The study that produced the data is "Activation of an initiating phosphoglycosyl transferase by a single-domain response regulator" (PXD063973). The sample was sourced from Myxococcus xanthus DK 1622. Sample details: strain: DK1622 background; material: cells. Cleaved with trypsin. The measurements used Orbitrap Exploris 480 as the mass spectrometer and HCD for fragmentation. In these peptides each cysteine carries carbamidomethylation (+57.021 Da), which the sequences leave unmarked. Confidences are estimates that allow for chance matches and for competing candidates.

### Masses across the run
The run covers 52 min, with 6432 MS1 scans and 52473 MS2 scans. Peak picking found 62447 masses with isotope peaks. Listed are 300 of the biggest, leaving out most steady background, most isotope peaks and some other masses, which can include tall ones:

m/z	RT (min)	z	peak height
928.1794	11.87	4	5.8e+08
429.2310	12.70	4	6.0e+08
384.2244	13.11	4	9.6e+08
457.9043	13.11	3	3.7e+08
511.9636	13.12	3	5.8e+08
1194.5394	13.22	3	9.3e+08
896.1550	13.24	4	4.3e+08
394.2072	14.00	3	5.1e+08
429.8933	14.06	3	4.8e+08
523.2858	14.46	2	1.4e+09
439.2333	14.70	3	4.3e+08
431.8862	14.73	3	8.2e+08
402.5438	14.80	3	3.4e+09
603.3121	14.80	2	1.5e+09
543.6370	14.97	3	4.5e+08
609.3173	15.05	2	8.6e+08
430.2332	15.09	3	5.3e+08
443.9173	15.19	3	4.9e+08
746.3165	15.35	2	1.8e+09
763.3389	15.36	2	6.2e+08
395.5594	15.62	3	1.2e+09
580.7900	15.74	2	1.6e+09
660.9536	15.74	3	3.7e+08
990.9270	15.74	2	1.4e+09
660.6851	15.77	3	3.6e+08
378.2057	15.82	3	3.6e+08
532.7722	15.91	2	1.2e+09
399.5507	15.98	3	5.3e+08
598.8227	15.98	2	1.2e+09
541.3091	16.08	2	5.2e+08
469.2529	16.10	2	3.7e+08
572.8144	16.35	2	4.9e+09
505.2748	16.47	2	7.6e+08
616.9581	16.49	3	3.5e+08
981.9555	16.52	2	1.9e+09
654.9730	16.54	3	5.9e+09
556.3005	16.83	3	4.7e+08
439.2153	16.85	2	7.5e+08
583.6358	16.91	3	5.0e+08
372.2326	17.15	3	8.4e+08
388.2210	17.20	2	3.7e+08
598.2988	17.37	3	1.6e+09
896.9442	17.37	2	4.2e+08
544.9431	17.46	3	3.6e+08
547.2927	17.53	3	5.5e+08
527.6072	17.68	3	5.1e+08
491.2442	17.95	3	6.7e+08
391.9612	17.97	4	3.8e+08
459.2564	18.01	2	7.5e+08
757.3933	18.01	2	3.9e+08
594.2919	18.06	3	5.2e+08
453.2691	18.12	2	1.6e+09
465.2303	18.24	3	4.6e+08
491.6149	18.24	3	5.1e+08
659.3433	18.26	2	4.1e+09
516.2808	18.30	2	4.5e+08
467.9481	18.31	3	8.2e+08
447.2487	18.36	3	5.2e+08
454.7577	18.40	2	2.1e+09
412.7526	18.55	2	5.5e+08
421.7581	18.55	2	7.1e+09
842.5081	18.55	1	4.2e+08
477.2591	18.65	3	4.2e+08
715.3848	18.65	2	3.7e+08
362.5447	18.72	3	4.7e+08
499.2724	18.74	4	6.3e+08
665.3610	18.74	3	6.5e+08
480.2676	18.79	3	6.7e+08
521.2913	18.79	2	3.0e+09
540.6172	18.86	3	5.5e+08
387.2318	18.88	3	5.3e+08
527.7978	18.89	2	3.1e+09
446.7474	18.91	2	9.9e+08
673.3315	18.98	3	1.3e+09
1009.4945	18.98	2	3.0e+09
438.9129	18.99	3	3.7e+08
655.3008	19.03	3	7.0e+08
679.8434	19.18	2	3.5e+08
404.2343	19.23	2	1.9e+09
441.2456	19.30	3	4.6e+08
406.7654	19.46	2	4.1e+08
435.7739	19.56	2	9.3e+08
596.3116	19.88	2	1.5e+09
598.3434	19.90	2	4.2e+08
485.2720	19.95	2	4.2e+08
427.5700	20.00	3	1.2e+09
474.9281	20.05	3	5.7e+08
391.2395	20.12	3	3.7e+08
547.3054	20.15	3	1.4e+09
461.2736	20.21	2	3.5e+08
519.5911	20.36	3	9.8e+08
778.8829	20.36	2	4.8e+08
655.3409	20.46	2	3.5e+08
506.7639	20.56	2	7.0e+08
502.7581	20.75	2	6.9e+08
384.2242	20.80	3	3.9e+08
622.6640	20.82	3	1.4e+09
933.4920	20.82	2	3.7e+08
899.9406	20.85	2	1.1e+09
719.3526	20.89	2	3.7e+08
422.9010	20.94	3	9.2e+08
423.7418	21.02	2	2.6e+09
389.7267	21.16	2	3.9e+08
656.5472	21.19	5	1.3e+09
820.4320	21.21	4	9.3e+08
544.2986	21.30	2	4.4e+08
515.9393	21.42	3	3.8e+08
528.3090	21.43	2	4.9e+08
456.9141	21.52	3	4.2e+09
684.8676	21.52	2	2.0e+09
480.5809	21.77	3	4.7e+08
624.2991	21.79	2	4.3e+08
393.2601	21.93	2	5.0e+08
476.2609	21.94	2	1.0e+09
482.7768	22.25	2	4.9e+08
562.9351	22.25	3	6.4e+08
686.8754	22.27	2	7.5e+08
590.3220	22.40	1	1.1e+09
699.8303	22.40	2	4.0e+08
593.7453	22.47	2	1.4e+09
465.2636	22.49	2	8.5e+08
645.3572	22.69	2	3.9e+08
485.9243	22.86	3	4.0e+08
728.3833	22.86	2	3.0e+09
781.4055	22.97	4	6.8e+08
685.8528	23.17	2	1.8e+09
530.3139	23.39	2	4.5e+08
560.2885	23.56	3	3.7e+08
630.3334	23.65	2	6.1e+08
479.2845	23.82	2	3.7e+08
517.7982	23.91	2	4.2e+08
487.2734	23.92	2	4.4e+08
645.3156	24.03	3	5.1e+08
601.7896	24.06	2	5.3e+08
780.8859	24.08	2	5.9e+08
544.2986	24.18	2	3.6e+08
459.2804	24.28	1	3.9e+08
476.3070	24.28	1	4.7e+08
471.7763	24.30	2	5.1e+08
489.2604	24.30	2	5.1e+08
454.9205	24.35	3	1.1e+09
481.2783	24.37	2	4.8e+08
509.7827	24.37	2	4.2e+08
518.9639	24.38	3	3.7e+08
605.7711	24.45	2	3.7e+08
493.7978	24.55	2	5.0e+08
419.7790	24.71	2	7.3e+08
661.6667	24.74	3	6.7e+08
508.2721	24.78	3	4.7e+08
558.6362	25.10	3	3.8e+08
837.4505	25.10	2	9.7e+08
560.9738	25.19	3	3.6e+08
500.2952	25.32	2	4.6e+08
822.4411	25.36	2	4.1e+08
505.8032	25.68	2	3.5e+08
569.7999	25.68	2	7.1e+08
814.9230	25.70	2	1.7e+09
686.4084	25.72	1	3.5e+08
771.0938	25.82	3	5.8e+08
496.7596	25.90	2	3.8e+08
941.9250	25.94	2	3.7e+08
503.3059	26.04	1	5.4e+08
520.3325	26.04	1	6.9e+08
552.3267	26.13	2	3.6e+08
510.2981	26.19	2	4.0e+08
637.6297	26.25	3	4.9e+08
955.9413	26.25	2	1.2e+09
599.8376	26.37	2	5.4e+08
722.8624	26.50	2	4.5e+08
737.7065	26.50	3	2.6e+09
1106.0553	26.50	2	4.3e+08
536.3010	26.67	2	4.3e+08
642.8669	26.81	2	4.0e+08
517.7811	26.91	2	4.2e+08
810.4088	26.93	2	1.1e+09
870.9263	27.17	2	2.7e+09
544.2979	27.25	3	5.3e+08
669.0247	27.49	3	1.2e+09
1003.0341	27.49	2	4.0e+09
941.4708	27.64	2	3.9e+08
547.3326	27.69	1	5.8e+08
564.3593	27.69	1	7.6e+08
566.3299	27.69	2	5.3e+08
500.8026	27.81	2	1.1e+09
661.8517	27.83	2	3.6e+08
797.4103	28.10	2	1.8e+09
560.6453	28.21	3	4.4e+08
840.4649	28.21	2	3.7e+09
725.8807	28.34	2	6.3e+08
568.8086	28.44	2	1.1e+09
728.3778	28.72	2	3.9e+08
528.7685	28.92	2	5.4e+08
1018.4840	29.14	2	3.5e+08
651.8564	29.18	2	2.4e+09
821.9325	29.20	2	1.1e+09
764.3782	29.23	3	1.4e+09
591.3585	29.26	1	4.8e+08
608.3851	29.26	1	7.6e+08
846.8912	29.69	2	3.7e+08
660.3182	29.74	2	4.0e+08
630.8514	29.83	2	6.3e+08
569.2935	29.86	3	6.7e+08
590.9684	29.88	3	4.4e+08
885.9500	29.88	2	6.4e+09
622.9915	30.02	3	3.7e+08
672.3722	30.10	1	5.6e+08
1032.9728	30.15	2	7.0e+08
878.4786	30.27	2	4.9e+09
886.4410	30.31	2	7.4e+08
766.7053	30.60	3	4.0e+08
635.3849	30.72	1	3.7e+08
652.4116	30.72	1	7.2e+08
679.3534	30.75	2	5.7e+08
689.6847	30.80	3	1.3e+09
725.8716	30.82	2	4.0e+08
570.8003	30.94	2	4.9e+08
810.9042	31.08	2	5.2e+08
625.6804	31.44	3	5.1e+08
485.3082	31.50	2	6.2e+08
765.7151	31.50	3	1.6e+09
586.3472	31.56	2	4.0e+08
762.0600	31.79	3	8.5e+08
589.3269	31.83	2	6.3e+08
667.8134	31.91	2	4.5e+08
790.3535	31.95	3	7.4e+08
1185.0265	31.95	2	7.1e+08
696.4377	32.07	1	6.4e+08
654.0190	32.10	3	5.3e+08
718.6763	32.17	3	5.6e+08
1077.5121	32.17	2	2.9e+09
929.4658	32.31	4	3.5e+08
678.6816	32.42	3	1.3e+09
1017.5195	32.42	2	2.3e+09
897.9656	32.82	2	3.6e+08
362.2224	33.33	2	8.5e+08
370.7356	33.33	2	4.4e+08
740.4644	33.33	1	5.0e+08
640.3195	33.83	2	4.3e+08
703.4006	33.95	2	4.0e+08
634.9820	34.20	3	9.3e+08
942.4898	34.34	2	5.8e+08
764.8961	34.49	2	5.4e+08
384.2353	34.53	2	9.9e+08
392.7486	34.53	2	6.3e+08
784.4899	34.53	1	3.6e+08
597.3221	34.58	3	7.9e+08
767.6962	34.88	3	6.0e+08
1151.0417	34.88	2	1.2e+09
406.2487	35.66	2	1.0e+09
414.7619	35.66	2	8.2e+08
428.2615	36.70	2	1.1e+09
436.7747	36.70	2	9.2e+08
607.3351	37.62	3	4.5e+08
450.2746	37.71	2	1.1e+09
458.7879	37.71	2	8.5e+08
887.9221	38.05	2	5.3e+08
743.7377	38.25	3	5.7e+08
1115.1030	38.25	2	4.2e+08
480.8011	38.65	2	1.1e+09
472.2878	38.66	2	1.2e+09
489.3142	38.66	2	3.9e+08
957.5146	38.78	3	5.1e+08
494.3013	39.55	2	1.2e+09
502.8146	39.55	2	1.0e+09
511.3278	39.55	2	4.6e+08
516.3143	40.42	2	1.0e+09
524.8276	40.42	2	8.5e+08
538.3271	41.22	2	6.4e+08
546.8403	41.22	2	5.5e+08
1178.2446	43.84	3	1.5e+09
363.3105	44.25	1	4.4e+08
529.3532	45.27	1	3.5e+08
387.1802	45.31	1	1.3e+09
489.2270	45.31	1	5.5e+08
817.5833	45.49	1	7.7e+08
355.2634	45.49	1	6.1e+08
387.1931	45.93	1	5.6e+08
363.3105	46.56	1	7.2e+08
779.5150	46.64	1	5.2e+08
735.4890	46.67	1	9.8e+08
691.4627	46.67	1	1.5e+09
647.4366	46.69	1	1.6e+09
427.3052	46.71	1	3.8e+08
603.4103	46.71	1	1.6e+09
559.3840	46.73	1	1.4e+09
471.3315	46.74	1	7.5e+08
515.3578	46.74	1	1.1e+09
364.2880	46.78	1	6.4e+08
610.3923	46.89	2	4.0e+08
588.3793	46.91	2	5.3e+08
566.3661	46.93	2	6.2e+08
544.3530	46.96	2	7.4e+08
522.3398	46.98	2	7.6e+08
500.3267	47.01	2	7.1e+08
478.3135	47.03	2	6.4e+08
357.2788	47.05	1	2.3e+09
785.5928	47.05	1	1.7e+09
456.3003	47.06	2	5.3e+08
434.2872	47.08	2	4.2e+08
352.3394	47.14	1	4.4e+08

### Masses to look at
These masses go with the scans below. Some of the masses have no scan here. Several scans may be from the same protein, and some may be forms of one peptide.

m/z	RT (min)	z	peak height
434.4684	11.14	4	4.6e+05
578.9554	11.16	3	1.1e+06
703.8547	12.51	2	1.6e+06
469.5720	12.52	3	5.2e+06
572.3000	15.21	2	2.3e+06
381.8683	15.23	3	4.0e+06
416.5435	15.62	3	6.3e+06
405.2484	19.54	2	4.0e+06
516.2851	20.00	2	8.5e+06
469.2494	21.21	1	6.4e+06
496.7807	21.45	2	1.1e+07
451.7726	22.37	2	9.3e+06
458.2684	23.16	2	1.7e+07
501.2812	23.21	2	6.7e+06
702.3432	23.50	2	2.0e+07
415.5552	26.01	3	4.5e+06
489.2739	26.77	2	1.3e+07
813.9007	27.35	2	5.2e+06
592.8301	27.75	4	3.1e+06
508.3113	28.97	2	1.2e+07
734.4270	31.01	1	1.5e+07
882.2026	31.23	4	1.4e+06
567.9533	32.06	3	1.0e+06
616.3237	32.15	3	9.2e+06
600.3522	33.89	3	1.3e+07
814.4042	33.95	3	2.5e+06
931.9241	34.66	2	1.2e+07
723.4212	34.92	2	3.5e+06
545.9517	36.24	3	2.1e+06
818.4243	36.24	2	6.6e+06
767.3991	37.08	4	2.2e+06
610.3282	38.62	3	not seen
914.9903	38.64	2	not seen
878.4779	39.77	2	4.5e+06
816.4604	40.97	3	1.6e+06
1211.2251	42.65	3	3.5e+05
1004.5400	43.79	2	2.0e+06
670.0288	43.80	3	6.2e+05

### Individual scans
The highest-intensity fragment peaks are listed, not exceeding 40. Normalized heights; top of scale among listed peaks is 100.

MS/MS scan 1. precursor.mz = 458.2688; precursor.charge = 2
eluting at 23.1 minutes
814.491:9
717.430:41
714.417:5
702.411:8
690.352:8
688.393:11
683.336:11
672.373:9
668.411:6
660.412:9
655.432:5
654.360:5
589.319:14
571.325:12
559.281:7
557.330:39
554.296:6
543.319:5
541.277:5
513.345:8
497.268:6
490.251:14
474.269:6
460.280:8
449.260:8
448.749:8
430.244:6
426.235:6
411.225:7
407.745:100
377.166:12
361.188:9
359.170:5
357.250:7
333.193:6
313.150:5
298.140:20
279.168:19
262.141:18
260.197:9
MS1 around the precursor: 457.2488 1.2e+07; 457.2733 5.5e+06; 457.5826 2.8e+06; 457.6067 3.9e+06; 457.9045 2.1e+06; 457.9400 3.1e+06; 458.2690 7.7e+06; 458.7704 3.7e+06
Fragment assignments:
y(3) +IPK	357.25
y(5) +GV	513.35
y(6) +F	660.41
y(7) +G	717.43
y(8) +P	814.49
y(8)++	407.75
b(6)	559.28
b(7) +I	672.37
b(6)-H2O	541.28
b(7)-H2O	654.36
precursor-H2O++	449.26
internal PGFG	359.17
internal GFGV	361.19
internal PGFGVI	571.33
Sequences that fit:
* TPGFGVIPK (99%)
Protein: Non-ribosomal peptide synthase/polyketide synthase (MXAN_4299, Q1D4E9)
Likely co-fragmented peptide: SPQLAGEMPAELK [z=3] - y(2) 260.20, b(3) 313.15, b(4) 426.24, y(4) 460.28, b(6) 554.30, y(5) 557.33, b(7) 683.34

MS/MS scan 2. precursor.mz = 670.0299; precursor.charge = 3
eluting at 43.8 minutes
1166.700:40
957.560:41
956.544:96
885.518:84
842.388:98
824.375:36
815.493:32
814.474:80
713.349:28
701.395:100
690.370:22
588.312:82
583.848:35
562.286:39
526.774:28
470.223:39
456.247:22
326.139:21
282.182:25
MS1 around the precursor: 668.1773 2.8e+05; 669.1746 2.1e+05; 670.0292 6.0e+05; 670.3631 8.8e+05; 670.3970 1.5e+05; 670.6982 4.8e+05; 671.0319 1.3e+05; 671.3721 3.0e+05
Fragment assignments:
y(5)	588.31
y(6) +L	701.40
y(7) +L	814.47
y(8) +A	885.52
y(9) +A	956.54
y(11) +PL	1166.70
y(11)++	583.85
b(4)	456.25
b(7) +ADA	713.35
b(8) +E	842.39
b(3)-NH3	326.14
b(8)-H2O	824.38
internal PLA	282.18
Sequences that fit:
* QVDIADAEPLAALLNEVAR (90%)
Protein: Non-ribosomal peptide synthase/polyketide synthase (MXAN_4299, Q1D4E9)

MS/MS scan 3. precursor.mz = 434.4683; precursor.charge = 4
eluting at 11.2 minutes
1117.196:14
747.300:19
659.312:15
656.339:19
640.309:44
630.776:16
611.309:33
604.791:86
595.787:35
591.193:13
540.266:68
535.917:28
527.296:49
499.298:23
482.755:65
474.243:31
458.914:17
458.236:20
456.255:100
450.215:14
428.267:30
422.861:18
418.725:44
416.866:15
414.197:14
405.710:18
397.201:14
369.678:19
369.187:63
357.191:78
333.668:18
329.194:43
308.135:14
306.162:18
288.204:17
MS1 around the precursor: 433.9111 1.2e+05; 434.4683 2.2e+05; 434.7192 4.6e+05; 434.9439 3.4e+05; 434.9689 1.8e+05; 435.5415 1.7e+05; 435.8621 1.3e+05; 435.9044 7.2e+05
Fragment assignments:
y(5)++	333.67
y(6)++ +A	369.19
y(7)++ +V	418.73
y(8)++ +Q	482.76
y(9)++ +D	540.27
y(10)++ +E	604.79
y(11)++ +A	640.31
b(3) +RAE	357.19
b(4) +V	456.26
b(5) +A	527.30
b(6) +E	656.34
b(8)++ +DQ	450.22
y(8)-NH3++	474.24
y(10)-H2O++	595.79
a(3)	329.19
a(5)	499.30
internal DQVA	414.20
Sequences that fit:
* RAEVAEDQVAYRDGR (99%)
Protein: Non-ribosomal peptide synthase/polyketide synthase (MXAN_4299, Q1D4E9)

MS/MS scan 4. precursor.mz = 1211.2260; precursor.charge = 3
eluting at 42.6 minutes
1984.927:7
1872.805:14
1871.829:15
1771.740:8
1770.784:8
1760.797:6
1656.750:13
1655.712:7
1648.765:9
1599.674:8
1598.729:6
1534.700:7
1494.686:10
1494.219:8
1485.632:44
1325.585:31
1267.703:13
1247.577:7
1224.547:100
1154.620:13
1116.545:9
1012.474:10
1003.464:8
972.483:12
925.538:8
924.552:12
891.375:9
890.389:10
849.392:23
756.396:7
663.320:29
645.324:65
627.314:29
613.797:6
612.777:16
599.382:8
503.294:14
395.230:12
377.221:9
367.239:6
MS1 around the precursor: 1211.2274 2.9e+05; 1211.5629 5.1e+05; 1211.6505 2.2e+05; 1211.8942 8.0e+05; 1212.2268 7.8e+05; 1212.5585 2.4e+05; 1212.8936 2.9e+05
Fragment assignments:
y(4)	503.29
y(5) +C	663.32
y(6) +W	849.39
y(7) +Y	1012.47
y(9) +PD	1224.55
y(9)++	612.78
y(10) +T	1325.59
y(11) +C	1485.63
y(12) +L	1598.73
y(13) +G	1655.71
y(14) +D	1770.78
y(15) +T	1871.83
y(16) +I	1984.93
b(6)	645.32
b(9) +PMV	972.48
b(11) +SG	1116.55
b(12) +M	1247.58
b(15) +TGE	1534.70
b(6)-H2O	627.31
internal PPSI	395.23
Sequences that fit:
* YSPPSIPMVSGMTGELITDGLCTPDYWCSQLR (99%)
Protein: Non-ribosomal peptide synthase/polyketide synthase (MXAN_4299, Q1D4E9)

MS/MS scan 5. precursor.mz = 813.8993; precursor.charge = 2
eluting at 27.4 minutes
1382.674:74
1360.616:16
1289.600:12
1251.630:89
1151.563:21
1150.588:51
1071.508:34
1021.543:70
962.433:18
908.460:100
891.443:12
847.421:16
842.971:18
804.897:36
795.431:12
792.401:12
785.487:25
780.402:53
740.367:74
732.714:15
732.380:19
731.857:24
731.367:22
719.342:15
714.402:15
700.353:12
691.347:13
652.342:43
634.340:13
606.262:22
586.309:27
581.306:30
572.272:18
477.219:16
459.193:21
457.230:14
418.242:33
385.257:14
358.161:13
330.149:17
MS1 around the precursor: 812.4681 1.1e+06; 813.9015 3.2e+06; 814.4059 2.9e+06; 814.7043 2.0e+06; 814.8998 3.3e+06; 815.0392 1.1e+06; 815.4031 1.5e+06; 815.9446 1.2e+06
Fragment assignments:
y(4)	418.24
y(5) +Y	581.31
y(6) +A	652.34
y(7) +Q	780.40
y(8) +Q	908.46
y(9) +I	1021.54
y(10) +E	1150.59
y(11) +T	1251.63
y(12) +M	1382.67
y(13)++ +P	740.37
b(4)	477.22
b(5) +E	606.26
b(6) +I	719.34
y(13)-H2O++	731.37
y(13)-NH3++	731.86
b(3)-H2O	358.16
a(6)	691.35
precursor-H2O++	804.90
internal PMT	330.15
internal PMTE	459.19
internal PMTEI	572.27
Sequences that fit:
* FPMTEIQQAYSVGR (99%)
Protein: Non-ribosomal peptide synthase/polyketide synthase (MXAN_4299, Q1D4E9)

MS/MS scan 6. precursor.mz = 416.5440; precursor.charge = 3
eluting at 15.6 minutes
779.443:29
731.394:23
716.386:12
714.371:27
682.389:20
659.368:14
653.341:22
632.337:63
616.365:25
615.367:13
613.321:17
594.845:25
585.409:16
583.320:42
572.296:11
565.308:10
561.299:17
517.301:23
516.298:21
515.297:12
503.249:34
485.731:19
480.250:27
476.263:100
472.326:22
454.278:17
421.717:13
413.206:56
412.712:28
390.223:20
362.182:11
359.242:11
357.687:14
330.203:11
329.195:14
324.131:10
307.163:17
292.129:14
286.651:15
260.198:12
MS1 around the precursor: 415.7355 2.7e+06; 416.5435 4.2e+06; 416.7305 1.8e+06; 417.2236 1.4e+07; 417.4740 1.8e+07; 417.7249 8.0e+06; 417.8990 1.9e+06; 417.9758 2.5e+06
Fragment assignments:
y(4)	476.26
y(5) +H	613.32
y(5)++	307.16
y(6) +T	714.37
y(6)++	357.69
y(7)++ +Q	421.72
y(8)++ +Y	503.25
y(3)-NH3	362.18
y(7)-H2O++	412.71
y(7)-NH3++	413.21
Sequences that fit:
* ELYQTHPGFR (99%)
Protein: Non-ribosomal peptide synthase/polyketide synthase (MXAN_4299, Q1D4E9)
Likely co-fragmented peptide: SFNEGRPVPVEGHLK [z=4] - y(2) 260.20, y(4) 454.28, y(5) 583.32, y(6) 682.39, y(7) 779.44

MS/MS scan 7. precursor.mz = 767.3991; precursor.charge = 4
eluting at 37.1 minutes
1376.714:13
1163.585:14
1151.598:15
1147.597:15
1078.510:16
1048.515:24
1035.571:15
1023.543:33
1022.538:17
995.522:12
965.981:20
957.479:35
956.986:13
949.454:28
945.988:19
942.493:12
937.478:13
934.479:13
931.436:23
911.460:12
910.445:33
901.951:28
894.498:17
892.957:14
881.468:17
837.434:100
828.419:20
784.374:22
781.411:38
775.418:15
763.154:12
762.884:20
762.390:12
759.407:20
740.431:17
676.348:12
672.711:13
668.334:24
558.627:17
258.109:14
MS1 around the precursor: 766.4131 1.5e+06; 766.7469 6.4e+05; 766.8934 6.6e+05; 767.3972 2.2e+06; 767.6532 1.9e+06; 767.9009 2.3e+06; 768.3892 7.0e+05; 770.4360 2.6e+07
Fragment assignments:
y(9)	949.45
y(10) +V	1048.52
y(11) +V	1147.60
y(14) +SAA	1376.71
y(17)++ +PSI	837.43
y(17)+++	558.63
y(18)++ +E	901.95
y(19)++ +Q	965.98
y(20)++ +L	1022.54
b(9)	910.45
b(10) +L	1023.54
y(9)-H2O	931.44
y(17)-H2O++	828.42
y(18)-H2O++	892.96
y(19)-H2O++	956.99
y(19)-NH3++	957.48
precursor-H2O++++	762.88
precursor-NH3++++	763.15
internal QE	258.11
Sequences that fit:
* IEPGEIEAALLQEPSISAAVVGAVGDHHEK (90%)
Protein: Non-ribosomal peptide synthase/polyketide synthase (MXAN_4299, Q1D4E9)

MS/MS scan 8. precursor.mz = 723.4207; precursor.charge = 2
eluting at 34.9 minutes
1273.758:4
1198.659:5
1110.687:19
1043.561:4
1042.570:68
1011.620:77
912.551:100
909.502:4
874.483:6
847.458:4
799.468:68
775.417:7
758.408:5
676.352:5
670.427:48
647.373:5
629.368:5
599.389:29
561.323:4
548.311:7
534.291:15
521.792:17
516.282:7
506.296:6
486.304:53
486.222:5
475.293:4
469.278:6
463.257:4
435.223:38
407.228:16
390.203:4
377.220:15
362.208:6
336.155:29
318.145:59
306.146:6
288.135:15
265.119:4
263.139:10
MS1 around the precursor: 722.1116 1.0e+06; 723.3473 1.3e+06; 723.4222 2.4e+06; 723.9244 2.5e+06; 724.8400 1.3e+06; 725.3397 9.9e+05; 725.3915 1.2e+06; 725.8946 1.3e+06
Fragment assignments:
y(4)	486.30
y(5) +L	599.39
y(6) +A	670.43
y(7) +E	799.47
y(8) +L	912.55
y(9) +V	1011.62
y(10) +V	1110.69
y(11) +Y	1273.76
b(3) +ATY	336.16
b(4) +V	435.22
b(5) +V	534.29
b(6) +L	647.37
b(8) +EA	847.46
y(4)-NH3	469.28
b(3)-H2O	318.15
b(5)-H2O	516.28
b(6)-H2O	629.37
b(7)-H2O	758.41
a(4)	407.23
a(5)	506.30
internal YV	263.14
internal TY	265.12
internal YVV	362.21
internal TYVV	463.26
internal YVVL	475.29
Sequences that fit:
* ATYVVLEALPLTR (99%)
Protein: Non-ribosomal peptide synthase/polyketide synthase (MXAN_4299, Q1D4E9)

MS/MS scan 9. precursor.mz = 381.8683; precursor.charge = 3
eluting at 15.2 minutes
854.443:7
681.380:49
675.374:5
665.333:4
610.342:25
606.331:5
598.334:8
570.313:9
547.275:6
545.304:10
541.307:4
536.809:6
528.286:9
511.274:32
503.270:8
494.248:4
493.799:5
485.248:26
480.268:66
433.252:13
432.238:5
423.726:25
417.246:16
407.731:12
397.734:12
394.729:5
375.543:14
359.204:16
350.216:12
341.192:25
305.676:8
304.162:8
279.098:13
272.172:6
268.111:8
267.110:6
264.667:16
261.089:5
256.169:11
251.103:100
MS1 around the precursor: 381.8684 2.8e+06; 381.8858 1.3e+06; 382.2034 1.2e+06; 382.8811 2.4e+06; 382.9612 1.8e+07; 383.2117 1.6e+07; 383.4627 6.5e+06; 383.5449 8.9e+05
Fragment assignments:
y(4)	511.27
y(5) +V	610.34
y(5)++	305.68
y(6) +A	681.38
y(6)++	341.19
y(7)++ +L	397.73
y(8)++ +A	433.25
b(2) +DY	279.10
b(9)++	485.25
y(4)-NH3	494.25
b(2)-H2O	261.09
a(2)	251.10
Sequences that fit:
* DYALAVQHAR (99%)
Protein: Non-ribosomal peptide synthase/polyketide synthase (MXAN_4299, Q1D4E9)

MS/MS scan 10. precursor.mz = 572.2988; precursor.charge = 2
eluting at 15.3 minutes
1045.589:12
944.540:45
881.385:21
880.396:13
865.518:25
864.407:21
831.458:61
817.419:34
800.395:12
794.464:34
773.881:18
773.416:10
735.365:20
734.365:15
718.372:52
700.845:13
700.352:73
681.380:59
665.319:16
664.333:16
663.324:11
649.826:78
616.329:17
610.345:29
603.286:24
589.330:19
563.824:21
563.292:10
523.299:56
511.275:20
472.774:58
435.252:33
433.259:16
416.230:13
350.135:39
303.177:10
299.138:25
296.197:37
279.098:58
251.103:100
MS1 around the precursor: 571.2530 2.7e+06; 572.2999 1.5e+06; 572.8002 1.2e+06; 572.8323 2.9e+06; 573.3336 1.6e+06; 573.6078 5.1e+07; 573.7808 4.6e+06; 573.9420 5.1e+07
The same neutral mass as scan 9, at another charge and at about the same time. The peaks in common include scan 9's b(2), y(4), y(5), y(6) and y(8)++.
Fragment assignments:
y(4)	511.28
y(5) +V	610.35
y(6) +A	681.38
y(7) +L	794.46
y(8)++ +A	433.26
b(2) +DY	279.10
b(3) +A	350.14
a(2)	251.10
precursor-H2O++	563.29
Sequences that fit:
* DYALAVQHAR (99%)
Protein: Non-ribosomal peptide synthase/polyketide synthase (MXAN_4299, Q1D4E9)

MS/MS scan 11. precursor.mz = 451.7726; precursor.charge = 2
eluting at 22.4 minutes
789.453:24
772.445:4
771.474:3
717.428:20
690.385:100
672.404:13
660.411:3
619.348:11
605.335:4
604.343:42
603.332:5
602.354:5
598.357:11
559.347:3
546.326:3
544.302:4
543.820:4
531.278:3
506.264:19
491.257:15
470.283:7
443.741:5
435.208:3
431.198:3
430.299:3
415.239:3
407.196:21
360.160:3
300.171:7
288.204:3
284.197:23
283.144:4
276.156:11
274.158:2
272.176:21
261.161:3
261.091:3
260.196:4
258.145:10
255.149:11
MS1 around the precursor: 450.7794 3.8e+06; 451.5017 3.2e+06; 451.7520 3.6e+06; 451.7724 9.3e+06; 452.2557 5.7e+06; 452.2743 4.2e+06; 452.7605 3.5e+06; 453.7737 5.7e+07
Fragment assignments:
y(2) +EK	276.16
y(3) +M	407.20
y(4) +V	506.26
y(5) +I	619.35
y(6) +A	690.39
y(7) +V	789.45
b(3) +IVA	284.20
y(2)-H2O	258.15
internal ME	261.09
internal VME	360.16
internal AIVM	415.24
Sequences that fit:
* IVAIVMEK (99%)
Protein: Non-ribosomal peptide synthase/polyketide synthase (MXAN_4299, Q1D4E9)

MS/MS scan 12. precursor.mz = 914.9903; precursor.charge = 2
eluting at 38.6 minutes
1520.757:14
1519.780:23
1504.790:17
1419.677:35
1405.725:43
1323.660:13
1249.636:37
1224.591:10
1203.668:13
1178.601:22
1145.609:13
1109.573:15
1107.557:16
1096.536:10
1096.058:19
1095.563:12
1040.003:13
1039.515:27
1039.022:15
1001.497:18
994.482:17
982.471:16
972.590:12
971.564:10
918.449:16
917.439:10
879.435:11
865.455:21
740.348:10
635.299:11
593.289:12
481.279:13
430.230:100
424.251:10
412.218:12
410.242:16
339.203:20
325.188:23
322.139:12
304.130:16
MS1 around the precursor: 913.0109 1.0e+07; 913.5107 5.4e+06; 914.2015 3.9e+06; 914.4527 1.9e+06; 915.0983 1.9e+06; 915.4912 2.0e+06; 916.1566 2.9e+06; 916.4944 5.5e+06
Fragment assignments:
y(8)	879.44
y(9) +D	994.48
y(10) +I	1107.56
y(11) +A	1178.60
y(12) +A	1249.64
y(14) +GV	1405.73
y(15) +V	1504.79
y(17)++ +PQ	865.46
b(3) +VPQ	325.19
b(4) +V	424.25
b(5) +G	481.28
Sequences that fit:
* VPQVGVAAIDWAVFGSGR (99%)
Protein: Non-ribosomal peptide synthase/polyketide synthase (MXAN_4299, Q1D4E9)

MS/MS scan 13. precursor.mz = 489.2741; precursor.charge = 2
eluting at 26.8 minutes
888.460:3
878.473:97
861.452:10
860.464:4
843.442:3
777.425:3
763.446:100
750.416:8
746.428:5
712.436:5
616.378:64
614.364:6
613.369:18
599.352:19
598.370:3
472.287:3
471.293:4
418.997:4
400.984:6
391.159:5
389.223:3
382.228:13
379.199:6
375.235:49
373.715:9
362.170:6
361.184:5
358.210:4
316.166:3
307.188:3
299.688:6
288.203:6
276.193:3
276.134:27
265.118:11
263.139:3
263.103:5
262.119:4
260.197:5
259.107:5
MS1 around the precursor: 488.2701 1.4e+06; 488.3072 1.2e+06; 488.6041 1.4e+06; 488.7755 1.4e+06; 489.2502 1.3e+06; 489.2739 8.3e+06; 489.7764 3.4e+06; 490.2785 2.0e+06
Fragment assignments:
y(2) +IR	288.20
y(3) +S	375.24
y(5) +QL	616.38
y(6) +F	763.45
y(6)++	382.23
y(7) +D	878.47
b(3) +VDF	362.17
y(3)-NH3	358.21
y(4)-NH3	471.29
y(5)-H2O	598.37
y(5)-NH3	599.35
y(5)-H2O++	299.69
y(6)-NH3++	373.72
y(7)-H2O	860.46
y(7)-NH3	861.45
internal DF	263.10
internal FQ	276.13
internal DFQ	391.16
Sequences that fit:
* VDFQLSIR (99%)
Protein: Non-ribosomal peptide synthase/polyketide synthase (MXAN_4299, Q1D4E9)

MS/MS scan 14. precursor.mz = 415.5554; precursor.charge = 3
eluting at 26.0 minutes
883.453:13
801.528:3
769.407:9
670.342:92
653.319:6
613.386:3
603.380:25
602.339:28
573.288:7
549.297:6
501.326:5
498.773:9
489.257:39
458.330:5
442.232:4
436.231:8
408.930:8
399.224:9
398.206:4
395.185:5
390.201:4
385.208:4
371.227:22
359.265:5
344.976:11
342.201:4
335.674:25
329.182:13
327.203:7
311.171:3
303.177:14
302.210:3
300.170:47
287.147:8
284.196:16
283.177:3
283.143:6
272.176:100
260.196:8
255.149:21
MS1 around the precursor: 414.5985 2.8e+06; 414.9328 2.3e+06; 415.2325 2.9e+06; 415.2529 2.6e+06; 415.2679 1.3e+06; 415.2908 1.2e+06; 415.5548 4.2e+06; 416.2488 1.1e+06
Fragment assignments:
y(3) +FNR	436.23
y(4) +H	573.29
y(4)++	287.15
y(5) +P	670.34
y(5)++	335.67
y(6) +V	769.41
y(6)++	385.21
y(7) +N	883.45
y(7)++	442.23
y(8)++ +L	498.77
y(9)++ +T	549.30
y(5)-NH3	653.32
internal NVP	311.17
internal LNV	327.20
internal TLN	329.18
Sequences that fit:
* FTLNVPHFNR (99%)
Protein: Non-ribosomal peptide synthase/polyketide synthase (MXAN_4299, Q1D4E9)

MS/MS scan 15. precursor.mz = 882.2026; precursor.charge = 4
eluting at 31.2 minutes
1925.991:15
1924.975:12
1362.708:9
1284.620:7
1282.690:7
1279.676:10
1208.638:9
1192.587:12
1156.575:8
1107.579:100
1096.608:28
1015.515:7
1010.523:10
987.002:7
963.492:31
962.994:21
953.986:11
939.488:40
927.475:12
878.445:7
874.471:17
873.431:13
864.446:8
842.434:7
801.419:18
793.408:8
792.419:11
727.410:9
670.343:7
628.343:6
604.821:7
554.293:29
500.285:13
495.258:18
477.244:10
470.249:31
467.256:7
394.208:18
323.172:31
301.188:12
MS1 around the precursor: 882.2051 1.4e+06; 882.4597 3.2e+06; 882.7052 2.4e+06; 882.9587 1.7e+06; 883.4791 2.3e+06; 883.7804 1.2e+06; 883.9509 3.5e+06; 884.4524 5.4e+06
Fragment assignments:
y(4)	500.29
y(5) +Q	628.34
y(6) +V	727.41
y(7) +D	842.43
y(8) +P	939.49
y(8)++	470.25
y(9) +A	1010.52
y(10) +P	1107.58
y(10)++	554.29
y(11) +T	1208.64
y(11)++	604.82
y(12) +A	1279.68
y(15)++ +PPQ	801.42
y(19)++	1015.52
y(34)++++	864.45
b(19)++	927.48
b(20) +A	1924.98
b(20)++	962.99
y(15)-H2O++	792.42
b(20)-H2O++	953.99
internal PPQ	323.17
internal APPQ	394.21
internal PPQAT	495.26
b(20)++ iso1	963.49
b(20) iso1	1925.99
Sequences that fit:
* AGLSSFGIGGTNVHVVVEEAPPQATPAPDVQPLDR (90%)
Protein: Non-ribosomal peptide synthase/polyketide synthase (MXAN_4299, Q1D4E9)

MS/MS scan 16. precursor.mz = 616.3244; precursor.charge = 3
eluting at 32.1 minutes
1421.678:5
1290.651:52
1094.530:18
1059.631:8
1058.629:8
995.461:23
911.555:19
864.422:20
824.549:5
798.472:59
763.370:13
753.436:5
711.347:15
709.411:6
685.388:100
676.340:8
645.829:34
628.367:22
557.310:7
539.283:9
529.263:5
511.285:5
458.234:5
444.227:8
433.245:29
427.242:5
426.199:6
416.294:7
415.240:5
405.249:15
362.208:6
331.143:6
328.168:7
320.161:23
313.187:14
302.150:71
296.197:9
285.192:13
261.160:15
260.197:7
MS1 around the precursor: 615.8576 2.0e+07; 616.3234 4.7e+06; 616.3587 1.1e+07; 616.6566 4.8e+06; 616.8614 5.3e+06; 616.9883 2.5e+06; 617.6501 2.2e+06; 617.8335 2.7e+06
Fragment assignments:
y(4)	458.23
y(6) +FA	676.34
y(7) +S	763.37
y(8) +T	864.42
y(9) +M	995.46
y(10) +V	1094.53
y(12) +PV	1290.65
y(12)++	645.83
y(13) +M	1421.68
y(13)++	711.35
b(4)	313.19
b(6) +IM	557.31
b(8) +PV	753.44
a(4)	285.19
internal PVV	296.20
internal MPV	328.17
Sequences that fit:
* IAGAIMPVVMTSFASHSK (99%)
Protein: Non-ribosomal peptide synthase/polyketide synthase (MXAN_4299, Q1D4E9)
Likely co-fragmented peptide: ATFLIGPDGVLK [z=2] - y(2) 260.20, b(3) 320.16, b(4) 433.25, y(6) 628.37, y(7) 685.39, y(8) 798.47, y(9) 911.56, y(10) 1058.63

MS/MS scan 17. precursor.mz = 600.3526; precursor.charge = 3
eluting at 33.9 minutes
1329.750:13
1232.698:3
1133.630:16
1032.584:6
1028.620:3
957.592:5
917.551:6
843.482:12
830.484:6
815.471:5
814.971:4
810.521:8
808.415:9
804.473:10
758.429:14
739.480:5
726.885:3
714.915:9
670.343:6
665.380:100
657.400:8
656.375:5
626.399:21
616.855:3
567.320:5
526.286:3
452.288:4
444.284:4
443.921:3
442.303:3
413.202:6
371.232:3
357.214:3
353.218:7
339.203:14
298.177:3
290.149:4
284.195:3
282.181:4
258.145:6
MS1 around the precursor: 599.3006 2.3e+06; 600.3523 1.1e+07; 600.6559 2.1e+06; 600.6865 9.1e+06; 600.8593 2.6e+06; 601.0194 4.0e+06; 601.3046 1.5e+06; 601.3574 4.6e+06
Fragment assignments:
y(4)	444.28
y(6) +GR	657.40
y(7) +F	804.47
y(8) +L	917.55
y(9) +D	1032.58
y(10) +T	1133.63
y(10)++	567.32
y(11) +V	1232.70
y(11)++	616.86
y(12) +P	1329.75
y(12)++	665.38
y(13)++ +V	714.92
y(14)++ +S	758.43
y(15)++ +L	814.97
y(16)++ +G	843.48
b(3) +LGL	284.20
b(4) +S	371.23
y(12)-H2O++	656.38
b(4)-H2O	353.22
b(5)-H2O	452.29
internal GLS	258.15
internal PVT	298.18
internal GLSV	357.21
internal PVTD	413.20
internal PVTDL	526.29
y(15)++ iso1	815.47
Sequences that fit:
* LGLSVPVTDLFGRPTVK (99%)
Protein: Non-ribosomal peptide synthase/polyketide synthase (MXAN_4299, Q1D4E9)

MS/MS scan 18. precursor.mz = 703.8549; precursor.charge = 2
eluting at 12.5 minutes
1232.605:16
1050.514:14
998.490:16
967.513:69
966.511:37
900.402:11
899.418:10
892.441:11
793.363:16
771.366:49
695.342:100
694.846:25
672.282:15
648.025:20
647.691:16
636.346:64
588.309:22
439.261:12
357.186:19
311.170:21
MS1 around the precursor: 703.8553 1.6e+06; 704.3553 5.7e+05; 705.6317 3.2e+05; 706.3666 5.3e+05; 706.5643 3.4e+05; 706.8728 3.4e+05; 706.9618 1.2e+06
Fragment assignments:
y(5)	636.35
y(9)	1050.51
b(3) +RAE	357.19
b(7)	771.37
b(8) +Q	899.42
b(9) +V	998.49
b(11) +AY	1232.61
precursor-H2O++	694.85
precursor-NH3++	695.34
Sequences that fit:
* RAEVAEDQVAYR (90%)
Protein: Non-ribosomal peptide synthase/polyketide synthase (MXAN_4299, Q1D4E9)

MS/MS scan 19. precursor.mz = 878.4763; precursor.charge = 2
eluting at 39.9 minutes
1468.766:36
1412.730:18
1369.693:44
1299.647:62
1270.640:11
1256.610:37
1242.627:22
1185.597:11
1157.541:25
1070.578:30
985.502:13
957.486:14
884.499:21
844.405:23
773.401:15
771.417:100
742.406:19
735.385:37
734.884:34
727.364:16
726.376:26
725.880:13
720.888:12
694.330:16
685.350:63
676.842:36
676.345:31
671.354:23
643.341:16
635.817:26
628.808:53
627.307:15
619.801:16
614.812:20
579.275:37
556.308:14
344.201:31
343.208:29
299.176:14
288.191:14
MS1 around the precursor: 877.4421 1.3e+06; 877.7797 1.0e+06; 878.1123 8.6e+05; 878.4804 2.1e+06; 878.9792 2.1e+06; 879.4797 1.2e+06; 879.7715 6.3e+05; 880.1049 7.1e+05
Fragment assignments:
y(3) +PAR	343.21
y(7)	771.42
y(8) +L	884.50
y(9) +W	1070.58
y(10) +D	1185.60
y(11) +G	1242.63
y(12) +G	1299.65
y(13) +L	1412.73
b(3) +LVM	344.20
Sequences that fit:
* LVMLGGDWLPVTMPAR (90%)
Protein: Non-ribosomal peptide synthase/polyketide synthase (MXAN_4299, Q1D4E9)
Likely co-fragmented peptide: VKEAQSVNEGDVLVVLG [z=2] - y(3) 288.19, b(5) 556.31, b(6) 643.34, b(7) 742.41, b(11) 1157.54, b(12) 1256.61, b(13) 1369.69, b(14) 1468.77

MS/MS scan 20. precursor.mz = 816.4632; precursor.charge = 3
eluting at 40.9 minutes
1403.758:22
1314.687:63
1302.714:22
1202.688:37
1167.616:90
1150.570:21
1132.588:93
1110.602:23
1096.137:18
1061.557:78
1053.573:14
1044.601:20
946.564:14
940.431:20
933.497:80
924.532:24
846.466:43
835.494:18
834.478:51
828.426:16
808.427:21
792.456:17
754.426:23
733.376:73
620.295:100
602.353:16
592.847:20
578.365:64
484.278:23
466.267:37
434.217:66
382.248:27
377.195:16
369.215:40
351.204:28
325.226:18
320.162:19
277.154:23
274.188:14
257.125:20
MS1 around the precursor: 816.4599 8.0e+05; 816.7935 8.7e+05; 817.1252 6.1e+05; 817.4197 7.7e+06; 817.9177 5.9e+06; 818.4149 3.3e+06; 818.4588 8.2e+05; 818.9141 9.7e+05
Fragment assignments:
y(3) +MAR	377.20
y(4) +G	434.22
y(5) +W	620.30
y(6) +L	733.38
y(7) +L	846.47
y(8) +S	933.50
y(9) +Q	1061.56
y(10) +A	1132.59
y(12) +GI	1302.71
y(13) +T	1403.76
y(21)++	1096.14
b(3) +GAQ	257.13
b(9)	834.48
b(10)++ +P	466.27
b(11) +L	1044.60
b(13) +TG	1202.69
b(13)-H2O++	592.85
b(17)-H2O++	792.46
internal PGVP	351.20
internal PLTG	369.22
internal PVKPGV	578.37
Sequences that fit:
* GAQPVKPGVPLTGIAQSLLWGMAR (90%)
Protein: Non-ribosomal peptide synthase/polyketide synthase (MXAN_4299, Q1D4E9)

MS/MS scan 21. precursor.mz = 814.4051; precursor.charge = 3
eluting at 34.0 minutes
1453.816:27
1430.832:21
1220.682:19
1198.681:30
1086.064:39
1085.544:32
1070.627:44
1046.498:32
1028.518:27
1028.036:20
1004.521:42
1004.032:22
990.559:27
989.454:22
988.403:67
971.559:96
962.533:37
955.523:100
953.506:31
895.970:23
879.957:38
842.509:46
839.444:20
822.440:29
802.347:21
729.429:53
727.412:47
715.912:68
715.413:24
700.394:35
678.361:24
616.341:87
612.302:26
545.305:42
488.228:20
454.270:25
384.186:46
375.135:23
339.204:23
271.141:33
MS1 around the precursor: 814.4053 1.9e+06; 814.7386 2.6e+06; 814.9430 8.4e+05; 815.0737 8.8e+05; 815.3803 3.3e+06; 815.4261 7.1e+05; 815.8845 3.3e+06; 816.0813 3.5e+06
Fragment assignments:
y(4)	545.31
y(5) +A	616.34
y(6) +L	729.43
y(7) +L	842.51
y(8) +E	971.56
y(9) +V	1070.63
y(10) +Q	1198.68
y(13) +PSA	1453.82
y(13)++	727.41
b(3) +CVD	375.14
b(7)	802.35
b(9) +GE	988.40
internal PSAQVE	612.30
Sequences that fit:
* CVDLDAQGEPSAQVELLAQEIR (90%)
Protein: Non-ribosomal peptide synthase/polyketide synthase (MXAN_4299, Q1D4E9)

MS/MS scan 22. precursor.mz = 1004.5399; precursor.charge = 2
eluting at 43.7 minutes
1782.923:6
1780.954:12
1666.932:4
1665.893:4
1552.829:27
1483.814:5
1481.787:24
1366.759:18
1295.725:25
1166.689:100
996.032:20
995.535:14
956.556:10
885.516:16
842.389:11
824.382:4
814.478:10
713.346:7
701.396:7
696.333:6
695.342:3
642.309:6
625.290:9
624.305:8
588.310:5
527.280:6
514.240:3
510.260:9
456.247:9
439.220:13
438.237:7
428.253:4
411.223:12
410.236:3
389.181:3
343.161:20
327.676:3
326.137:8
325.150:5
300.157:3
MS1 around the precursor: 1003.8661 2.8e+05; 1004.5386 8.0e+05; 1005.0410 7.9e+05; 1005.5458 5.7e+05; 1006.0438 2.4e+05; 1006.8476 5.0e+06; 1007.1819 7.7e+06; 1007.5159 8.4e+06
The same neutral mass as scan 2, in a different charge state and at about the same time. Shared peaks include scan 2's b(7), b(8), y(5), y(6), y(7), y(8), y(9) and y(11).
Fragment assignments:
y(5)	588.31
y(6) +L	701.40
y(7) +L	814.48
y(8) +A	885.52
y(9) +A	956.56
y(11) +PL	1166.69
y(12) +E	1295.73
y(13) +A	1366.76
y(14) +D	1481.79
y(15) +A	1552.83
y(16) +I	1665.89
y(17) +D	1780.95
b(3) +QVD	343.16
b(4) +I	456.25
b(5) +A	527.28
b(6) +D	642.31
b(7) +A	713.35
b(8) +E	842.39
b(3)-H2O	325.15
b(3)-NH3	326.14
b(4)-H2O	438.24
b(4)-NH3	439.22
b(5)-NH3	510.26
b(6)-H2O	624.31
b(6)-NH3	625.29
b(7)-H2O	695.34
b(7)-NH3	696.33
b(8)-H2O	824.38
a(4)	428.25
precursor-H2O++	995.54
precursor-NH3++	996.03
internal DIA	300.16
internal AEPL	411.22
Sequences that fit:
* QVDIADAEPLAALLNEVAR (99%)
Protein: Non-ribosomal peptide synthase/polyketide synthase (MXAN_4299, Q1D4E9)

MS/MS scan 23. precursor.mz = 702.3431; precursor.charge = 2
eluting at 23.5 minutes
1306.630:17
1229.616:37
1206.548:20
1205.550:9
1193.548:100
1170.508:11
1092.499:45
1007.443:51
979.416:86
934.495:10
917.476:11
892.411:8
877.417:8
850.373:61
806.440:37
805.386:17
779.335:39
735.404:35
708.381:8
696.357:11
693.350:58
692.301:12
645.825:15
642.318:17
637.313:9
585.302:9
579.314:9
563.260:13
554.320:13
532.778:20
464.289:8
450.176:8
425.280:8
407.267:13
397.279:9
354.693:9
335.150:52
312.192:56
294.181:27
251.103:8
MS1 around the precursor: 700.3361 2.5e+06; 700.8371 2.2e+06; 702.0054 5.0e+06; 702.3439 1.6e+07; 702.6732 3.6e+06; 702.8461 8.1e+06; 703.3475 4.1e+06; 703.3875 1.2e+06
Fragment assignments:
y(2) +CR	335.15
y(3) +D	450.18
y(4) +L	563.26
y(5) +E	692.30
y(6) +S	779.34
y(7) +A	850.37
y(8) +E	979.42
y(9) +I	1092.50
y(10) +T	1193.55
y(11) +L	1306.63
b(3) +PLT	312.19
b(4) +I	425.28
b(5) +E	554.32
b(3)-H2O	294.18
b(4)-H2O	407.27
a(4)	397.28
Sequences that fit:
* PLTIEASELDCR (99%)
Protein: Non-ribosomal peptide synthase/polyketide synthase (MXAN_4299, Q1D4E9)

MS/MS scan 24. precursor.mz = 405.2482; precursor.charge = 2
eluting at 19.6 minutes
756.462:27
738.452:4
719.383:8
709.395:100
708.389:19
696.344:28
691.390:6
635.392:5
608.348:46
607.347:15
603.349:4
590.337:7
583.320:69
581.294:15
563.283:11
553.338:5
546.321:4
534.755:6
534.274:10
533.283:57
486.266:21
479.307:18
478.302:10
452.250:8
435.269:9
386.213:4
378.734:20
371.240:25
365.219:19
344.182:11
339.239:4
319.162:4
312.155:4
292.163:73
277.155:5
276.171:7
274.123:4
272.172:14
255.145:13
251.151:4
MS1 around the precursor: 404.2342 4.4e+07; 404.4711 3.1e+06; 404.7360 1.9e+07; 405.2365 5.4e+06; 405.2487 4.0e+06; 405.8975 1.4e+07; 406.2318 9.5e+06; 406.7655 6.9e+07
Fragment assignments:
y(2) +PR	272.17
y(3) +V	371.24
y(4) +D	486.27
y(5) +P	583.32
y(5)++	292.16
y(2)-NH3	255.15
internal PDV	312.16
Sequences that fit:
* ILPDVPR (95%)
Protein: Non-ribosomal peptide synthase/polyketide synthase (MXAN_4299, Q1D4E9)
Likely co-fragmented peptide: VTELFAK [z=2] - y(3) 365.22, y(4) 478.30, y(5) 607.35, y(6) 708.39

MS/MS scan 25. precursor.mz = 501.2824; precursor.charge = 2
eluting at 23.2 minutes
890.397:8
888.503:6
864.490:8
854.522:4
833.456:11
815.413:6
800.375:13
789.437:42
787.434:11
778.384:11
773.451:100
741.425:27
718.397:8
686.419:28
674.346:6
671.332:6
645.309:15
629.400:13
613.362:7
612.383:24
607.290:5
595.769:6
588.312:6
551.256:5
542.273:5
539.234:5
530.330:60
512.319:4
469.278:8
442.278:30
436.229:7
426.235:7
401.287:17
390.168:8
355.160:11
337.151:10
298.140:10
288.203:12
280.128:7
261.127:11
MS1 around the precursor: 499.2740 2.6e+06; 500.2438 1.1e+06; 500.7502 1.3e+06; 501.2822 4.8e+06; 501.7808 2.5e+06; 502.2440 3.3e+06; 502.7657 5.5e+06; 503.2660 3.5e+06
Fragment assignments:
y(2) +LR	288.20
y(3) +L	401.29
y(4) +E	530.33
y(5) +V	629.40
y(6) +G	686.42
y(7) +S	773.45
y(4)-H2O	512.32
b(3)-H2O	298.14
b(4)-H2O	355.16
Sequences that fit:
* EVSGVELLR (99%)
Protein: Non-ribosomal peptide synthase/polyketide synthase (MXAN_4299, Q1D4E9)

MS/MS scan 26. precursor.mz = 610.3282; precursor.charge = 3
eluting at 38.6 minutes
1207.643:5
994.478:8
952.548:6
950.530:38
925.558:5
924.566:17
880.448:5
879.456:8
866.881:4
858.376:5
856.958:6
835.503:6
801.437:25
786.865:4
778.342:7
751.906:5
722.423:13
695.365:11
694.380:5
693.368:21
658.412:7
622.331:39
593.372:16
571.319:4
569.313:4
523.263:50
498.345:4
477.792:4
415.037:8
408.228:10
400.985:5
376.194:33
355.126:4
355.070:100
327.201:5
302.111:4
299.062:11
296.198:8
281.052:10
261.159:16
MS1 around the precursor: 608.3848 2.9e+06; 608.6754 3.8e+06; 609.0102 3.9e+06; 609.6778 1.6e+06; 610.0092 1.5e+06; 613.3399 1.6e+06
Fragment assignments:
y(4)	376.19
y(5) +F	523.26
y(6) +V	622.33
y(7) +A	693.37
y(8) +W	879.46
y(9) +D	994.48
b(8)	722.42
b(9) +I	835.50
b(10) +D	950.53
b(12) +WA	1207.64
internal DW	302.11
internal VGVA	327.20
Sequences that fit:
* VPQVGVAAIDWAVFGSGR (90%)
Protein: Non-ribosomal peptide synthase/polyketide synthase (MXAN_4299, Q1D4E9)

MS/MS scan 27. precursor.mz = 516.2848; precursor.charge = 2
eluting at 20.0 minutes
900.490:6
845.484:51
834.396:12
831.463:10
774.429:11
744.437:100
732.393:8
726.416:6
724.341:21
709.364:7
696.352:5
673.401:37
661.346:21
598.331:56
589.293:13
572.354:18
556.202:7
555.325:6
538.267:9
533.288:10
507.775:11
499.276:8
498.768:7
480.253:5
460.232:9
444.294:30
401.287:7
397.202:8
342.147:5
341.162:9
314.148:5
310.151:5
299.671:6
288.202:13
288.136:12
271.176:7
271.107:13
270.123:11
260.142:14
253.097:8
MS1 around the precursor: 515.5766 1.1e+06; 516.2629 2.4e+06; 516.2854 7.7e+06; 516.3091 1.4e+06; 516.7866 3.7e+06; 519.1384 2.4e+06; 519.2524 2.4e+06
Fragment assignments:
y(2) +LR	288.20
y(4) +GV	444.29
y(5) +Q	572.35
y(6) +T	673.40
y(7) +A	744.44
y(8) +T	845.48
b(2) +WT	288.14
y(2)-NH3	271.18
y(5)-NH3	555.33
b(2)-H2O	270.12
b(3)-H2O	341.16
a(2)	260.14
precursor-NH3++	507.78
Sequences that fit:
* WTATQGVLR (99%)
Protein: Non-ribosomal peptide synthase/polyketide synthase (MXAN_4299, Q1D4E9)

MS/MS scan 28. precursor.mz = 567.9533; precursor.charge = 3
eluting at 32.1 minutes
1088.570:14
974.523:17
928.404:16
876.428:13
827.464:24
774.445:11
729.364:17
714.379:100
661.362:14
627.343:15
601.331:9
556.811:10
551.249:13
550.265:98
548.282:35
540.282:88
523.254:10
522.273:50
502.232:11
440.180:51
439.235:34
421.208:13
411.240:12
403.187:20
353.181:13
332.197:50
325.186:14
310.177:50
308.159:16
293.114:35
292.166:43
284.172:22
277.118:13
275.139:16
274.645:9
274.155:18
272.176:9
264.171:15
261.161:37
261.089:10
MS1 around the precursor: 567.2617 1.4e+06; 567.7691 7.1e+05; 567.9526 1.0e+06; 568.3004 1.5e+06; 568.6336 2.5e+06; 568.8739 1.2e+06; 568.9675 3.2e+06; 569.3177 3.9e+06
Fragment assignments:
y(4)	548.28
y(4)++	274.65
y(5) +L	661.36
y(6) +I	774.45
y(8) +EA	974.52
b(9)	928.40
y(7)-H2O	827.46
Sequences that fit:
* AAHSVMMEAILPEFR (90%)
Protein: Non-ribosomal peptide synthase/polyketide synthase (MXAN_4299, Q1D4E9)
Likely co-fragmented peptide: LQEMLNFISTEIHK [z=3] - y(2) 284.17, b(4) 502.23, y(5) 627.34, y(6) 714.38, b(7) 876.43, y(9) 1088.57

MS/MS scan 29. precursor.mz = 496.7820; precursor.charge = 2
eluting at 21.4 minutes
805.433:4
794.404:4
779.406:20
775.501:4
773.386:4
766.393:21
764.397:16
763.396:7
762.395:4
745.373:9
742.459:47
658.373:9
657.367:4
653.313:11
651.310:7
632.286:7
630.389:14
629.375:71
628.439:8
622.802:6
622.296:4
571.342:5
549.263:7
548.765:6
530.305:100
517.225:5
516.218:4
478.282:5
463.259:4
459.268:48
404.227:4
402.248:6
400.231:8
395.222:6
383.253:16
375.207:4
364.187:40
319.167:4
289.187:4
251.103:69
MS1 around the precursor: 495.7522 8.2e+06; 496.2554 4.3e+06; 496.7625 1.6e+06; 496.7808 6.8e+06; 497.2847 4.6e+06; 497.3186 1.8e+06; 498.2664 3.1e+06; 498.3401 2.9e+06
Fragment assignments:
y(4)	402.25
y(5) +G	459.27
y(6) +A	530.31
y(7) +V	629.38
y(8) +L	742.46
b(2) +SY	251.10
b(3) +L	364.19
b(4) +V	463.26
Sequences that fit:
* SYLVAGGLGR (99%)
Protein: Non-ribosomal peptide synthase/polyketide synthase (MXAN_4299, Q1D4E9)

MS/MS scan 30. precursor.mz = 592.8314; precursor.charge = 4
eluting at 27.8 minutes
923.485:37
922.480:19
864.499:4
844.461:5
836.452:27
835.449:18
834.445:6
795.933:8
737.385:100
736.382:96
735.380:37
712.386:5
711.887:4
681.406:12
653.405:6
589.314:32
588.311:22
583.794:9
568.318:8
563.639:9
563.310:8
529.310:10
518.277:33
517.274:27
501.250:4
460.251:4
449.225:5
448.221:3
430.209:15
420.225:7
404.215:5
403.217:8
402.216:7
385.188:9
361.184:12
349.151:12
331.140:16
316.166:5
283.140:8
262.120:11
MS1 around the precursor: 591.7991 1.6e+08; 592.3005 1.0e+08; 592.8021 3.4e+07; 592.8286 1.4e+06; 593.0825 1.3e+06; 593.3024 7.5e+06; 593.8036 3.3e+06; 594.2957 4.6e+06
Fragment assignments:
y(5)	529.31
y(13)++	711.89
y(15)++ +PA	795.93
y(16)++ +P	844.46
y(16)+++	563.31
b(5)	568.32
b(6) +L	681.41
y(16)-H2O++	835.45
y(16)+++ iso1	563.64
y(13)++ iso1	712.39
Sequences that fit:
* SRLPNLPPAPDLPLDKDPGSLR (60%)
Protein: Non-ribosomal peptide synthase/polyketide synthase (MXAN_4299, Q1D4E9), if the peptide is right

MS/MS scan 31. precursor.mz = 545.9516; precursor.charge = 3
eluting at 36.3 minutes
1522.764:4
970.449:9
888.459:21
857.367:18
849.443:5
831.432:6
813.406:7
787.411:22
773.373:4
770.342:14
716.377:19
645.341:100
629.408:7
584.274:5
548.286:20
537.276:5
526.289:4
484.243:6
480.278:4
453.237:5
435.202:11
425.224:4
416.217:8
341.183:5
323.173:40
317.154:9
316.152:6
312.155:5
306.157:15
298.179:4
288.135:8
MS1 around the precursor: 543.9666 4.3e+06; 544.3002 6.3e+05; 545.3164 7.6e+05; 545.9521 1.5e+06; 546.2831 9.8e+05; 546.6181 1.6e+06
Fragment assignments:
y(2) +MR	306.16
y(3) +E	435.20
y(4) +I	548.29
y(5) +P	645.34
y(5)++	323.17
y(6) +A	716.38
y(7) +A	787.41
y(8) +T	888.46
b(8)	849.44
b(3)-H2O	288.14
b(8)-H2O	831.43
internal TAAP	341.18
Sequences that fit:
* ASFLDTLTAAPIEMR (99%)
Protein: Non-ribosomal peptide synthase/polyketide synthase (MXAN_4299, Q1D4E9)

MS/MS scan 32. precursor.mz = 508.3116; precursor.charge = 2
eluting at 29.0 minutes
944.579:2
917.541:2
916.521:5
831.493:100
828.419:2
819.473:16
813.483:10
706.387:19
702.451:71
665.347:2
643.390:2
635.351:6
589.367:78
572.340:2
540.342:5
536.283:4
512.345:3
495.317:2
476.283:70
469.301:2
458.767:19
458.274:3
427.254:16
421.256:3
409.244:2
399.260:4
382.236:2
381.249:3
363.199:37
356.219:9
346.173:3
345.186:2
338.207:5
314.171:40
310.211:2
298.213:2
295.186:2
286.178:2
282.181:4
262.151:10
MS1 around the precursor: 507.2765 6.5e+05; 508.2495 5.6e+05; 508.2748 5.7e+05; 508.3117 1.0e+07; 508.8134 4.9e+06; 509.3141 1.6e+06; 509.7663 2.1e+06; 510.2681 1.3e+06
Fragment assignments:
y(2) +SR	262.15
y(3) +T	363.20
y(4) +L	476.28
y(5) +L	589.37
y(5)++	295.19
y(6) +L	702.45
y(7) +E	831.49
y(8) +L	944.58
b(3) +ALE	314.17
b(4) +L	427.25
b(5) +L	540.34
y(3)-H2O	345.19
y(3)-NH3	346.17
y(4)-H2O	458.27
y(5)-NH3	572.34
y(7)-H2O	813.48
b(4)-H2O	409.24
a(3)	286.18
a(4)	399.26
a(5)	512.35
internal LEL-H2O	338.21
internal LEL	356.22
internal LELL	469.30
Sequences that fit:
* ALELLLTSR (99%)
Protein: Non-ribosomal peptide synthase/polyketide synthase (MXAN_4299, Q1D4E9)

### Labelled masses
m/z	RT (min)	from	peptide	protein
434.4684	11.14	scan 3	RAEVAEDQVAYRDGR	Non-ribosomal peptide synthase/polyketide synthase (Q1D4E9)
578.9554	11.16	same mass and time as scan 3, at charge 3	RAEVAEDQVAYRDGR	Non-ribosomal peptide synthase/polyketide synthase (Q1D4E9)
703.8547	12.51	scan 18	RAEVAEDQVAYR	Non-ribosomal peptide synthase/polyketide synthase (Q1D4E9)
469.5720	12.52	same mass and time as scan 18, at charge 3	RAEVAEDQVAYR	Non-ribosomal peptide synthase/polyketide synthase (Q1D4E9)
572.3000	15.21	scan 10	DYALAVQHAR	Non-ribosomal peptide synthase/polyketide synthase (Q1D4E9)
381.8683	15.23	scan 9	DYALAVQHAR	Non-ribosomal peptide synthase/polyketide synthase (Q1D4E9)
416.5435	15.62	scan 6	ELYQTHPGFR	Non-ribosomal peptide synthase/polyketide synthase (Q1D4E9)
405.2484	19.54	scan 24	ILPDVPR	Non-ribosomal peptide synthase/polyketide synthase (Q1D4E9)
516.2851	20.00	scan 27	WTATQGVLR	Non-ribosomal peptide synthase/polyketide synthase (Q1D4E9)
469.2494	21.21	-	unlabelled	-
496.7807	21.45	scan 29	SYLVAGGLGR	Non-ribosomal peptide synthase/polyketide synthase (Q1D4E9)
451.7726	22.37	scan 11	IVAIVMEK	Non-ribosomal peptide synthase/polyketide synthase (Q1D4E9)
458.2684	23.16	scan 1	TPGFGVIPK	Non-ribosomal peptide synthase/polyketide synthase (Q1D4E9)
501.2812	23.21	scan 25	EVSGVELLR	Non-ribosomal peptide synthase/polyketide synthase (Q1D4E9)
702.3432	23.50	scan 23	PLTIEASELDCR	Non-ribosomal peptide synthase/polyketide synthase (Q1D4E9)
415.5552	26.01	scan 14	FTLNVPHFNR	Non-ribosomal peptide synthase/polyketide synthase (Q1D4E9)
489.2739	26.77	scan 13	VDFQLSIR	Non-ribosomal peptide synthase/polyketide synthase (Q1D4E9)
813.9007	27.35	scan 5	FPMTEIQQAYSVGR	Non-ribosomal peptide synthase/polyketide synthase (Q1D4E9)
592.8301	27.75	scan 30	SRLPNLPPAPDLPLDKDPGSLR (uncertain)	Non-ribosomal peptide synthase/polyketide synthase (Q1D4E9), if the peptide is right
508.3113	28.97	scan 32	ALELLLTSR	Non-ribosomal peptide synthase/polyketide synthase (Q1D4E9)
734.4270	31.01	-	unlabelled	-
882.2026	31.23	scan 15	AGLSSFGIGGTNVHVVVEEAPPQATPAPDVQPLDR	Non-ribosomal peptide synthase/polyketide synthase (Q1D4E9)
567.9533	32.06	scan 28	AAHSVMMEAILPEFR	Non-ribosomal peptide synthase/polyketide synthase (Q1D4E9)
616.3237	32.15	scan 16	IAGAIMPVVMTSFASHSK	Non-ribosomal peptide synthase/polyketide synthase (Q1D4E9)
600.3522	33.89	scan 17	LGLSVPVTDLFGRPTVK	Non-ribosomal peptide synthase/polyketide synthase (Q1D4E9)
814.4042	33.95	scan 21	CVDLDAQGEPSAQVELLAQEIR	Non-ribosomal peptide synthase/polyketide synthase (Q1D4E9)
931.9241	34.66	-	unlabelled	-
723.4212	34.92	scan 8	ATYVVLEALPLTR	Non-ribosomal peptide synthase/polyketide synthase (Q1D4E9)
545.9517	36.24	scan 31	ASFLDTLTAAPIEMR	Non-ribosomal peptide synthase/polyketide synthase (Q1D4E9)
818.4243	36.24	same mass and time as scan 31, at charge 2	ASFLDTLTAAPIEMR	Non-ribosomal peptide synthase/polyketide synthase (Q1D4E9)
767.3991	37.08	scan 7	IEPGEIEAALLQEPSISAAVVGAVGDHHEK	Non-ribosomal peptide synthase/polyketide synthase (Q1D4E9)
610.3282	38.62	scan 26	VPQVGVAAIDWAVFGSGR	Non-ribosomal peptide synthase/polyketide synthase (Q1D4E9)
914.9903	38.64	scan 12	VPQVGVAAIDWAVFGSGR	Non-ribosomal peptide synthase/polyketide synthase (Q1D4E9)
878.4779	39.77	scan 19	LVMLGGDWLPVTMPAR	Non-ribosomal peptide synthase/polyketide synthase (Q1D4E9)
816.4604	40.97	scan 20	GAQPVKPGVPLTGIAQSLLWGMAR	Non-ribosomal peptide synthase/polyketide synthase (Q1D4E9)
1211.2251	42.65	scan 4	YSPPSIPMVSGMTGELITDGLCTPDYWCSQLR	Non-ribosomal peptide synthase/polyketide synthase (Q1D4E9)
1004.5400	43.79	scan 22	QVDIADAEPLAALLNEVAR	Non-ribosomal peptide synthase/polyketide synthase (Q1D4E9)
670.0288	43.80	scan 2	QVDIADAEPLAALLNEVAR	Non-ribosomal peptide synthase/polyketide synthase (Q1D4E9)

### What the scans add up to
- Scans 1, 2, 3, 4, 5, 6, 7, 8, 9, 10, 11, 12, 13, 14, 15, 16, 17, 18, 19, 20, 21, 22, 23, 24, 25, 26, 27, 28, 29, 31 and 32: 28 peptides of Non-ribosomal peptide synthase/polyketide synthase (MXAN_4299, Q1D4E9). These scans cover residues 77-90, 142-148, 245-254, 339-348, 397-405, 414-431, 589-596, 800-815, 934-941, 945-974, 1009-1021, 1104-1120, 1546-1589, 1696-1705, 1872-1886, 1894-1925, 2485-2542, 2544-2558, 2587-2596, 2643-2661, 2778-2786, 2792-2818 and 2839-2853 of its 2973 residues. Scan 30 may belong here too.